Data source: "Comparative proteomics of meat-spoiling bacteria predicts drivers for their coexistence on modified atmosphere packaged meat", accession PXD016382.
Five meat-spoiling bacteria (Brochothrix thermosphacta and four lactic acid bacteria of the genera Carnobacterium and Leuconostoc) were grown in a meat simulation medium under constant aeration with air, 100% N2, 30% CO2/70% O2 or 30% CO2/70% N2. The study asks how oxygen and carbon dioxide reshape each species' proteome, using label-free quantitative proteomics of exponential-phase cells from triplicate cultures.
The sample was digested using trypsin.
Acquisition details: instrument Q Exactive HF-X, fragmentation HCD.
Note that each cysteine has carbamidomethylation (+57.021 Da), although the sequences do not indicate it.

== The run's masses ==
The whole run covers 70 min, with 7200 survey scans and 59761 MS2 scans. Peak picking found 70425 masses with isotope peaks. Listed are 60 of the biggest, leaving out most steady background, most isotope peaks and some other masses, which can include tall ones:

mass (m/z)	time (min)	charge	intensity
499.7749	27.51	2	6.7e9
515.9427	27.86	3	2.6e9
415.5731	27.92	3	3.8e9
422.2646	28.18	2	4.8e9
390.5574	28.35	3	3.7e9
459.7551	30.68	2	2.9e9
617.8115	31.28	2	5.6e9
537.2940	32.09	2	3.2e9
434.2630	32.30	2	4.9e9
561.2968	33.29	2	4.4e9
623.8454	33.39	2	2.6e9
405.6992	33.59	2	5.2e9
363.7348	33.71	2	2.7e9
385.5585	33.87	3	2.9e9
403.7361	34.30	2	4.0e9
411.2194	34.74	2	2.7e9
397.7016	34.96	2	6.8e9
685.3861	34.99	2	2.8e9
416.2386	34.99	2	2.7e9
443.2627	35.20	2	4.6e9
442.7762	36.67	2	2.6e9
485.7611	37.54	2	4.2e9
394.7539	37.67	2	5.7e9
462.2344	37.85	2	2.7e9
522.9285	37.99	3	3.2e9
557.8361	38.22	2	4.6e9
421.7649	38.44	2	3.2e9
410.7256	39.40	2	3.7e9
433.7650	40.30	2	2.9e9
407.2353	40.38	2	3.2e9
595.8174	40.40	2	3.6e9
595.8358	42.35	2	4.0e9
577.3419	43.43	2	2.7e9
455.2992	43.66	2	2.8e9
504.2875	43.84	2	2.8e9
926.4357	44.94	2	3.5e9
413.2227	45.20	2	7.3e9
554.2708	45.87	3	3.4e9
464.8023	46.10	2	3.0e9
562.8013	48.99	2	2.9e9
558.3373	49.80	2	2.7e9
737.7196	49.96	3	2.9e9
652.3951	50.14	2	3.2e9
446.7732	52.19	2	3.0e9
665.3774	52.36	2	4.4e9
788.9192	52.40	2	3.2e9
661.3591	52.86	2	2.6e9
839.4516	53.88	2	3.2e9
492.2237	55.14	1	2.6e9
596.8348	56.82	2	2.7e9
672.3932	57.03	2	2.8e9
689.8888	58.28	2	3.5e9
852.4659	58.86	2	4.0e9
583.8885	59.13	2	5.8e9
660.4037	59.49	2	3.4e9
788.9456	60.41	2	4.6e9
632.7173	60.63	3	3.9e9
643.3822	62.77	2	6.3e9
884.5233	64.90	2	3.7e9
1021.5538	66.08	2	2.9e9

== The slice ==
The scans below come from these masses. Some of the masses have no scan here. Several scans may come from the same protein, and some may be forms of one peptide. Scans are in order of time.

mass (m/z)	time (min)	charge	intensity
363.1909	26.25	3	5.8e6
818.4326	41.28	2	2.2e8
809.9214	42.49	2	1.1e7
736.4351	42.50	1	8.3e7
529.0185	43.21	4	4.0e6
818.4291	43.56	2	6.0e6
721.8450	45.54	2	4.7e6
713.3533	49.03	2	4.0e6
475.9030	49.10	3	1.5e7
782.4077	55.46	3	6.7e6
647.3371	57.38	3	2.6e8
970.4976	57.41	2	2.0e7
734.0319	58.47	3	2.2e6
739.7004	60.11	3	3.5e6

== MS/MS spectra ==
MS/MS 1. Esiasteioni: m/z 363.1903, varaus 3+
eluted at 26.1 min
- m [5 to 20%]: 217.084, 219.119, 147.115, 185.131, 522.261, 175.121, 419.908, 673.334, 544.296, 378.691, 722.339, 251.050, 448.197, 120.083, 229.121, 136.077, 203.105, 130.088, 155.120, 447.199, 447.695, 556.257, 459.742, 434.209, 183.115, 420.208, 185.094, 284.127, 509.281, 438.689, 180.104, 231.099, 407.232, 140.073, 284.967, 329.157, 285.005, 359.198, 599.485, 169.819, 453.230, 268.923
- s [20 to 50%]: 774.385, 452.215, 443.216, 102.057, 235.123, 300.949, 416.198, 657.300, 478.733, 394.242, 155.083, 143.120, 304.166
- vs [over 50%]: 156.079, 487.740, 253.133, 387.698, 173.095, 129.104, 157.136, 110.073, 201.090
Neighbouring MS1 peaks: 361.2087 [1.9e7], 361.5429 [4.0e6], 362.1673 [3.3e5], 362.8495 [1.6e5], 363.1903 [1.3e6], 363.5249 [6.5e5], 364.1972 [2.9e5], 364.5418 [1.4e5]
Top hit: IAETEKYPH (99%)
Fragment ions:
102.057 Imm-E
110.073 Imm-H
136.077 Imm-Y
156.079 y1
157.136 a2
173.095 internal-AE-CO
185.131 b2
201.090 internal-AE
203.105 internal-ET-CO
231.099 internal-ET
235.123 y2-H2O
253.133 y2
359.198 internal-TEK
378.691 y6-H2O++
387.698 y6++
416.198 y3
443.216 y7-H2O++
452.215 y7++
478.733 y8-H2O++
487.740 y8++
522.261 internal-TEKY
544.296 y4
673.334 y5
774.385 y6

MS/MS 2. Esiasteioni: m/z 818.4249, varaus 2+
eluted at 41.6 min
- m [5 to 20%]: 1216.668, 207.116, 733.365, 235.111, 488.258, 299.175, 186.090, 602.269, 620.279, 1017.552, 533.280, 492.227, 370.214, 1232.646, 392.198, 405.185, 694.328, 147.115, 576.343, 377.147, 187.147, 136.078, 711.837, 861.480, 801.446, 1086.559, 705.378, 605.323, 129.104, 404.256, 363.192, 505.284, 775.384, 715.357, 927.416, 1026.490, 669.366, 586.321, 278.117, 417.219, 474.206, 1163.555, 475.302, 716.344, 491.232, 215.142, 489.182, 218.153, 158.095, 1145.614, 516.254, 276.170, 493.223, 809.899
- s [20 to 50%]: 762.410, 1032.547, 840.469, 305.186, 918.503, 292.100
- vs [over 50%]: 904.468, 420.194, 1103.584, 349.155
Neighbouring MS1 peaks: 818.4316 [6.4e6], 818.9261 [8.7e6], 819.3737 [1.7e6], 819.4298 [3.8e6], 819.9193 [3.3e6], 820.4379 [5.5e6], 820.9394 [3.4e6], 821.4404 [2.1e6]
Top hit: AYNAIANGVGETAVSAK (90%)
Fragment ions:
129.104 y1-H2O
136.078 Imm-Y
147.115 y1
158.095 internal-NA-CO
186.090 internal-NA
207.116 a2
218.153 y2
235.111 b2
278.117 internal-YN
299.175 internal-NAI
305.186 y3
349.155 b3
370.214 internal-NAIA
392.198 a4
404.256 y4
420.194 b4
505.284 a5
516.254 b5-NH3
533.280 b5
576.343 y6
762.410 y8
775.384 b8
861.480 y9
918.503 y10
1032.547 y11
1086.559 y12-NH3
1103.584 y12
1216.668 y13
Further peaks fit a co-eluting peptide: SGM[+15.9949]LSQIPLGAM[+15.9949]GNTK (2+), giving b3 292.100, b4 405.185, b6 620.279, y7 694.328, b7 733.365, y9 904.468, y10 1017.552, y11 1145.614, y12 1232.646

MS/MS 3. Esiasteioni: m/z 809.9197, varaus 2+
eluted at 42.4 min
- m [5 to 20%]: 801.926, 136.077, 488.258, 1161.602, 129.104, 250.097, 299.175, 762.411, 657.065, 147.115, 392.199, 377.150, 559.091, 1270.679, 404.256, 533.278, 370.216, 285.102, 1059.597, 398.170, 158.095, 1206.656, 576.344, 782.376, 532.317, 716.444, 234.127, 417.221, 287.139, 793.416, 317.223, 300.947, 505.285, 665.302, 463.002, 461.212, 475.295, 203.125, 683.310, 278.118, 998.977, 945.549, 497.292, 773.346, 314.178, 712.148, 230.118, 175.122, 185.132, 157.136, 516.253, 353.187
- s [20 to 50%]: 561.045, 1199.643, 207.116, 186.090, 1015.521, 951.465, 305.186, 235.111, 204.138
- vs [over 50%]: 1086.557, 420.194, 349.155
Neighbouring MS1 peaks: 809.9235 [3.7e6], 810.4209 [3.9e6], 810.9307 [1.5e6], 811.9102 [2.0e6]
Against scan 2, the neutral mass is about 17.01 Da lighter. Recurring here: scan 2's b3, b4, b5, y1, y3, y4, y6 and y8. Moved by the same mass: that scan's y11 to 1015.521, y12 to 1086.557, y13 to 1199.643.
Top hit: AYNAIAN[-17.0265]GVGETAVSAK (70%)
Fragment ions:
129.104 y1-H2O
136.077 Imm-Y
147.115 y1
157.136 internal-AI-CO
158.095 internal-NA-CO
185.132 internal-AI
186.090 internal-NA
207.116 a2
235.111 b2
278.118 internal-YN
299.175 internal-NAI
305.186 y3
349.155 b3
353.187 internal-AIAN[-17.0265]
370.216 internal-NAIA
392.199 a4
404.256 y4
420.194 b4
475.295 y5
505.285 a5
516.253 b5-NH3
533.278 b5
576.344 y6
762.411 y8
1015.521 y11
1086.557 y12
1199.643 y13
1270.679 y14

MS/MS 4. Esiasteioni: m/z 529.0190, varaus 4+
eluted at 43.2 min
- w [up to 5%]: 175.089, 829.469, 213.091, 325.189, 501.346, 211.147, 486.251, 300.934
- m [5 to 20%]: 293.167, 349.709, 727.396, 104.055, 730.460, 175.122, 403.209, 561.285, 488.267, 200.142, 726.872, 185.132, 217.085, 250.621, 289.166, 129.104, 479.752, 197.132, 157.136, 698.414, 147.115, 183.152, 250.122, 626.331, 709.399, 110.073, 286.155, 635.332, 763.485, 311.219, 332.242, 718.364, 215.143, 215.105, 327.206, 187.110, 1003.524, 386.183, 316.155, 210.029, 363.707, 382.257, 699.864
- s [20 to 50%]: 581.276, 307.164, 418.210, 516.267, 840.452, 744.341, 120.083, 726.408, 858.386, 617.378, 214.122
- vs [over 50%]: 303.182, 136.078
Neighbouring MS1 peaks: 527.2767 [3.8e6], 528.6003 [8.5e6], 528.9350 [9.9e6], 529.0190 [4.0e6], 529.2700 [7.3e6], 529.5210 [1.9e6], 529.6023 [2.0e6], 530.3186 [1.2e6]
Top hit: IAETEKYPHVTFFM[+15.9949]NGGR (90%)
Fragment ions:
104.055 Imm-M
110.073 Imm-H
120.083 Imm-F
136.078 Imm-Y
157.136 a2
175.122 y1
185.132 b2
289.166 y3
386.183 y4-NH3
403.209 y4
418.210 b7++
486.251 y5-CH4SO
626.331 b11-H2O++
635.332 b11++
699.864 b12-H2O++
Further peaks fit a co-eluting peptide: MDRLPLNYYDQR (3+), giving y2 303.182, b4 516.267, y4 581.276, b6 726.408, y5 744.341, b7 840.452, y6 858.386

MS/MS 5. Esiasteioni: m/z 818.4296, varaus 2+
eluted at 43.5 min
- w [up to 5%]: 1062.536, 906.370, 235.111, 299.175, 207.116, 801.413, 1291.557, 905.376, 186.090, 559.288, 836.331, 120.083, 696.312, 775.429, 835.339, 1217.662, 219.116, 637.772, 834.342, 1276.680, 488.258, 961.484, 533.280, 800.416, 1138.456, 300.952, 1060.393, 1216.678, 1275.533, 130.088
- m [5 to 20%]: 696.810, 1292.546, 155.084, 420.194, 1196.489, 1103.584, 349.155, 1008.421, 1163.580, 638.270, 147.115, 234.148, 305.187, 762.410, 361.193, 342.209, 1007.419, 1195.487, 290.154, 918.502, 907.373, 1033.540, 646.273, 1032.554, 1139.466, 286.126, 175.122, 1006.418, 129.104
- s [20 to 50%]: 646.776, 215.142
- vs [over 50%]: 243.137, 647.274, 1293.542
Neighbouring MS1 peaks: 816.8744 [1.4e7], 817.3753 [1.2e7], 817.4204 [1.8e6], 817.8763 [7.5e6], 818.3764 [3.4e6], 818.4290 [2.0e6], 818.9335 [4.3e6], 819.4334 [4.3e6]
Same precursor as scan 2, but 2 min later. Shared peaks include scan 2's b5, y1, y3, y8, y10, y11, y12 and y13.
Top hit: AYNAIANGVGETAVSAK (90%)
Fragment ions:
129.104 y1-H2O
130.088 y1-NH3
147.115 y1
207.116 a2
235.111 b2
305.187 y3
349.155 b3
420.194 b4
533.280 b5
762.410 y8
918.502 y10
1032.554 y11
1103.584 y12
1216.678 y13
Further peaks fit a co-eluting peptide: AFAAITTNTVGEAQSR (2+), giving y1 175.122, b2 219.116, b3 290.154, b4 361.193, y9 961.484, y10 1062.536, y11 1163.580

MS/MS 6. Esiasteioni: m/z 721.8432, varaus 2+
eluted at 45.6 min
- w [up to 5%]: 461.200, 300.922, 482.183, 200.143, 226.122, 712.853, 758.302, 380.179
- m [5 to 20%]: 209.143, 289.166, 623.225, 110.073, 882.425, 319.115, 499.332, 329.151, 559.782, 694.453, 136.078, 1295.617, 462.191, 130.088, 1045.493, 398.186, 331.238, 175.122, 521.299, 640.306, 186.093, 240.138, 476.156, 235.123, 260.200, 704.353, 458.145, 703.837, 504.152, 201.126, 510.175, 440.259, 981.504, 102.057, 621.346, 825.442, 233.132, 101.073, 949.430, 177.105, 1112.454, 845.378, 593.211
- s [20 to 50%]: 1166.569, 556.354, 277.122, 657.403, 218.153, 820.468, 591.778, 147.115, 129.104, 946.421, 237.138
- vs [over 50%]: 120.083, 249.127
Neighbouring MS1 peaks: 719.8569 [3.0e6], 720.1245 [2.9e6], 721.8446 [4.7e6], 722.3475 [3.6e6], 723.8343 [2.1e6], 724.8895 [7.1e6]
Top hit: YPHVTFFM[+15.9949]N[+0.9840]GGR (85%)
Fragment ions:
110.073 Imm-H
120.083 Imm-F
136.078 Imm-Y
175.122 y1
233.132 a2
289.166 y3
380.179 b3-H2O
398.186 b3
559.782 y10-CH4SO++
591.778 y10++
640.306 y11++
845.378 y7
882.425 y8-CH4SO
946.421 y8
1045.493 y9

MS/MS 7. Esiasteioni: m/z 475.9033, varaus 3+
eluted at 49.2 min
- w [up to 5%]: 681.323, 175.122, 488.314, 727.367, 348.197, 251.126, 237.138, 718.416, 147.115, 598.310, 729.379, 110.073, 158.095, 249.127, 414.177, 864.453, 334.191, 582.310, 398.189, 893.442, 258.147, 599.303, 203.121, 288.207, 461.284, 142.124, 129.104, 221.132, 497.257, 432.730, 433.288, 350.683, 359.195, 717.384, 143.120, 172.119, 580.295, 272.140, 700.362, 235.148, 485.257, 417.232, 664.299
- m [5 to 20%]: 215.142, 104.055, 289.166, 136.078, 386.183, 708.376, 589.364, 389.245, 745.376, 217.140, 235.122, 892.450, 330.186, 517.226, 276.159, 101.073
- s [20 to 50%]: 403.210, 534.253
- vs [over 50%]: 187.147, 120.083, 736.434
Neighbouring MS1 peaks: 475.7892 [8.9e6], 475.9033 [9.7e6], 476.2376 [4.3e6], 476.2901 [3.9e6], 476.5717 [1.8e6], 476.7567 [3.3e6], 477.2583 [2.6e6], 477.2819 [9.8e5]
Against scan 6, this peptide measures about 16.98 Da lighter. The peaks in common include scan 6's b3, y1 and y3.
Top hit: YPHVTFFMNGGR (99%)
Fragment ions:
104.055 Imm-M
110.073 Imm-H
120.083 Imm-F
136.078 Imm-Y
158.095 y1-NH3
175.122 y1
221.132 internal-TF-CO
235.122 internal-PH
237.138 internal-HV
249.127 internal-TF
272.140 y3-NH3
289.166 y3
330.186 internal-VTF-H2O
334.191 internal-PHV
348.197 internal-VTF
386.183 y4-NH3
398.189 b3
403.210 y4
485.257 internal-HVTF
497.257 b4
517.226 y5-NH3
534.253 y5
580.295 b5-H2O
582.310 internal-PHVTF
598.310 b5
664.299 y6-NH3
681.323 y6
717.384 a6
727.367 b6-H2O
729.379 internal-PHVTFF
745.376 b6
864.453 a7
892.450 b7
Further peaks fit a co-eluting peptide: TIFTVIEK (2+), giving y1 147.115, b2 215.142, y2 276.159, y3 389.245, y4 488.314, y5 589.364, y6 736.434

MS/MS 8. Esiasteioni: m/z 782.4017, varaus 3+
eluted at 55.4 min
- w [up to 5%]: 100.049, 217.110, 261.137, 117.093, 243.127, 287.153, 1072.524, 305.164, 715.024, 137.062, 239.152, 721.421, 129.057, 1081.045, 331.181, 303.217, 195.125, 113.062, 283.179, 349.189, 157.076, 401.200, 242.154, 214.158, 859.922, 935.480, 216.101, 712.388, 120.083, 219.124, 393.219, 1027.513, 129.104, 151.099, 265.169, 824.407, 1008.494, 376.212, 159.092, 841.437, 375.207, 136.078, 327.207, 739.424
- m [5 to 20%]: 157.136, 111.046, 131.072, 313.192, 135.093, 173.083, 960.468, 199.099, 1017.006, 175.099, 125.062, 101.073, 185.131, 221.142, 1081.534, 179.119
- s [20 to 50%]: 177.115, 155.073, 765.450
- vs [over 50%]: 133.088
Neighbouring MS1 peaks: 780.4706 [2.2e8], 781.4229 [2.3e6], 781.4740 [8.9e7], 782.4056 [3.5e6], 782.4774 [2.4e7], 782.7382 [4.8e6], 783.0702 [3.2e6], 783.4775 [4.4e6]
Top hit: AIQLSNAFTDKEWEFFDRK (90%)
Fragment ions:
101.073 Imm-Q
120.083 Imm-F
129.104 y1-H2O
157.136 a2
159.092 Imm-W
185.131 b2
303.217 y2
313.192 b3
712.388 y5
824.407 y12++
841.437 y6
859.922 y13++
960.468 y15++
1008.494 y16-NH3++
1017.006 y16++
1027.513 y7
1072.524 y17-NH3++
1081.045 y17++

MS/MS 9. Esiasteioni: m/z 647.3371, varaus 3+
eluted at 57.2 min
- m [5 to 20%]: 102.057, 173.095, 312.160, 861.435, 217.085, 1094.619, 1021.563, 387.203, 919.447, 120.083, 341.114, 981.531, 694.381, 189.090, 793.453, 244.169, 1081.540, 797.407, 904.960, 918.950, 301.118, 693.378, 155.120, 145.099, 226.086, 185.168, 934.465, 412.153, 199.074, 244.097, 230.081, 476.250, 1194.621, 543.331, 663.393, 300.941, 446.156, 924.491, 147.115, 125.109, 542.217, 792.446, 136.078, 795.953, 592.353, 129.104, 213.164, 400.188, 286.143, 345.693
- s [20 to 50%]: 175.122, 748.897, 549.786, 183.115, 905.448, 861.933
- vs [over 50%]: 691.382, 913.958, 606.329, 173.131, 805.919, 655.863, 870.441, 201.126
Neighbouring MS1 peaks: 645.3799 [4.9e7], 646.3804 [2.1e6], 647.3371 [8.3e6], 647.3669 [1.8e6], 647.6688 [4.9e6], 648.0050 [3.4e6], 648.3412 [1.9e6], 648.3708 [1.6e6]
Top hit: LSENDAVIFFNFRPDR (99%)
Fragment ions:
102.057 Imm-E
120.083 Imm-F
173.131 a2
175.122 y1
183.115 b2-H2O
185.168 internal-VI-CO
189.090 internal-SE-CO
199.074 internal-SE-H2O
201.126 b2
213.164 internal-VI
217.085 internal-SE
226.086 internal-EN-H2O
230.081 internal-ND
244.097 internal-EN
286.143 internal-DAV
301.118 internal-NDA
312.160 b3-H2O
345.693 y5++
387.203 y3
400.188 internal-NDAV
446.156 internal-SEND
476.250 y7++
542.217 b5-NH3
549.786 y8++
606.329 y9++
655.863 y10++
691.382 y11++
748.897 y12++
797.407 y13-NH3++
805.919 y13++
861.435 y14-H2O++
861.933 y14-NH3++
870.441 y14++
904.960 y15-H2O++
905.448 y15-NH3++
913.958 y15++
934.465 y7-NH3
1081.540 y8-NH3
1194.621 y9-NH3

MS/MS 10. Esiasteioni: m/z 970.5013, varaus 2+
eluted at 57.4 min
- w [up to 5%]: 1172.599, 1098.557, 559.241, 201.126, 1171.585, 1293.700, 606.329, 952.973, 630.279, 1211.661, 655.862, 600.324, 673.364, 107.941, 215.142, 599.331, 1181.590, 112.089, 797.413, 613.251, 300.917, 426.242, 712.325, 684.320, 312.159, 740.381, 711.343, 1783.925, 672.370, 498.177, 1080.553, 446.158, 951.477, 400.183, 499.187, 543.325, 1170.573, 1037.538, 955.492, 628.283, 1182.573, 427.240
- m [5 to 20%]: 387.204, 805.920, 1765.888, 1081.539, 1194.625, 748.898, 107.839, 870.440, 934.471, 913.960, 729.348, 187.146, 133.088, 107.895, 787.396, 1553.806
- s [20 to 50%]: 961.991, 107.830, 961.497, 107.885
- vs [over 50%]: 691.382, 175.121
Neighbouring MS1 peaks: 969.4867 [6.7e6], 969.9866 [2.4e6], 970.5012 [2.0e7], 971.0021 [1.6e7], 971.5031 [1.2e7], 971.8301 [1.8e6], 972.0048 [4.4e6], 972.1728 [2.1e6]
The same neutral mass as scan 9, in a different charge state and at about the same time. Shared peaks include scan 9's y3, y9++, y10++, y11++, y12++, y13++, y14++ and y15++.
Top hit: LSENDAVIFFNFRPDR (99%)
Fragment ions:
112.089 Imm-R-NH3
175.121 y1
201.126 b2
312.159 b3-H2O
387.204 y3
446.158 internal-SEND
559.241 b5
606.329 y9++
613.251 b6-NH3
630.279 b6
655.862 y10++
672.370 y5-H2O
691.382 y11++
711.343 b7-H2O
712.325 b7-NH3
729.348 b7
740.381 y12-NH3++
748.898 y12++
787.396 y6-NH3
797.413 y13-NH3++
805.920 y13++
870.440 y14++
913.960 y15++
934.471 y7-NH3
951.477 y7
961.497 precursor-H2O++
961.991 precursor-NH3++
1080.553 y8-H2O
1081.539 y8-NH3
1098.557 y8
1194.625 y9-NH3
1211.661 y9
1293.700 y10-NH3
1553.806 b13
1765.888 b15

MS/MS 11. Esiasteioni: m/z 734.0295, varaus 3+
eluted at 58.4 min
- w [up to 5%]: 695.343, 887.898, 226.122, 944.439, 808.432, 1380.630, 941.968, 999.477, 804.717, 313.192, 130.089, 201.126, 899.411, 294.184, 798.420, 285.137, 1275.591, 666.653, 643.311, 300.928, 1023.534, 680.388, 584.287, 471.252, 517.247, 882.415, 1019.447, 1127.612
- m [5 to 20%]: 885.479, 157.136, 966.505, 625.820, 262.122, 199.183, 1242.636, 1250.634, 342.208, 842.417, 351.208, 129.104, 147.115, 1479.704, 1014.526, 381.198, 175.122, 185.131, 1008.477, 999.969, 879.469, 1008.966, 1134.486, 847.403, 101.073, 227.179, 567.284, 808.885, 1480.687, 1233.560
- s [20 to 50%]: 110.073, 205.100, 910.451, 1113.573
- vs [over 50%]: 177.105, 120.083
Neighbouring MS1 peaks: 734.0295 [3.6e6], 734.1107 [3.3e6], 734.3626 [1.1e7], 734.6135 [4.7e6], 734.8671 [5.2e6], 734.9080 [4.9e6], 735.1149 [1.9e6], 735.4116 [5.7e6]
Top hit: AIQLSN[-17.0265]AFTDKEWEFFDR (35%)
Fragment ions:
101.073 Imm-Q
120.083 Imm-F
157.136 a2
175.122 y1
185.131 b2
313.192 b3
584.287 y4
808.885 b14++
882.415 b15++
887.898 y14++
899.411 y6
944.439 y15++
999.477 y16-H2O++
999.969 y16-NH3++
1008.477 y16++

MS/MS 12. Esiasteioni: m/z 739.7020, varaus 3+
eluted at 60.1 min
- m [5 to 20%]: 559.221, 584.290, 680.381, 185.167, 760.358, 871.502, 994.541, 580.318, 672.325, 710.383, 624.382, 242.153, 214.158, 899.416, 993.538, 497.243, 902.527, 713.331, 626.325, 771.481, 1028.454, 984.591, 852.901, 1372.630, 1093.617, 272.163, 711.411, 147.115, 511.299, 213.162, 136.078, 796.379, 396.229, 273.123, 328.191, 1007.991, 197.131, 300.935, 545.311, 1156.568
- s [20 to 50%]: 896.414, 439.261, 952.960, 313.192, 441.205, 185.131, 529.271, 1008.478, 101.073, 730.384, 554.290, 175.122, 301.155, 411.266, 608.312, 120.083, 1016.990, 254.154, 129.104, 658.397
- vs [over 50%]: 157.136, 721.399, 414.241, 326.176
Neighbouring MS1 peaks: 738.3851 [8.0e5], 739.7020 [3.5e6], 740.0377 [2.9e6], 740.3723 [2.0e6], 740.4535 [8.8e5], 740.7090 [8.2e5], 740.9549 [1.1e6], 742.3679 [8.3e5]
Compared with scan 8, this peptide measures about 128.10 Da lighter. The peaks in common include scan 8's b2 and b3. Moved by the same mass, divided by the ion's charge: scan 8's y2 to 175.122 (y1 here), y5 to 584.290 (y4 here), y6 to 713.331 (y5 here), y7 to 899.416 (y6 here), y12++ to 760.358 (y11++ here).
Top hit: AIQLSNAFTDKEWEFFDR (99%)
Fragment ions:
101.073 Imm-Q
120.083 Imm-F
157.136 a2
175.122 y1
185.131 b2
273.123 y2-NH3
313.192 b3
441.205 y6-H2O++
584.290 y4
680.381 b7-H2O
713.331 y5
760.358 y11++
852.901 y13++
896.414 y14++
899.416 y6
952.960 y15++
1007.991 y16-H2O++
1008.478 y16-NH3++
1016.990 y16++
1028.454 y7
1156.568 y8
1372.630 y10
Further peaks fit a co-eluting peptide: QGENFMILLEQR (2+), giving y4 545.311, y5 658.397, y6 771.481, y7 902.527

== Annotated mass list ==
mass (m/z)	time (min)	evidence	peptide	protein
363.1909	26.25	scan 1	IAETEKYPH	pgm
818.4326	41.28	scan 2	AYNAIANGVGETAVSAK	pgm
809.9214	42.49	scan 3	AYNAIAN[-17.0265]GVGETAVSAK (uncertain)	pgm, if the peptide is right
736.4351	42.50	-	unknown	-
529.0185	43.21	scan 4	IAETEKYPHVTFFM[+15.9949]NGGR	pgm
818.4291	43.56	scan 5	AYNAIANGVGETAVSAK	pgm
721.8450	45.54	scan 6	YPHVTFFM[+15.9949]N[+0.9840]GGR	pgm
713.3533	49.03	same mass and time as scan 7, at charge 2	YPHVTFFMNGGR	pgm
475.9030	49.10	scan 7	YPHVTFFMNGGR	pgm
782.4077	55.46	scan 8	AIQLSNAFTDKEWEFFDRK	pgm
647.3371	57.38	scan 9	LSENDAVIFFNFRPDR	pgm
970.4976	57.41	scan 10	LSENDAVIFFNFRPDR	pgm
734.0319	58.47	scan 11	AIQLSN[-17.0265]AFTDKEWEFFDR (only a guess)	pgm, if the peptide is right
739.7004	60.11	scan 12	AIQLSNAFTDKEWEFFDR	pgm

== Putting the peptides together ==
- Scans 1, 2, 4, 5, 6, 7, 8, 9, 10 and 12: 7 peptides of 2,3-bisphosphoglycerate-independent phosphoglycerate mutase (pgm, A0A2X0R8V4). These scans cover residues 201-217, 248-282 and 329-346 of its 509 residues. Scans 3 and 11 may belong here too.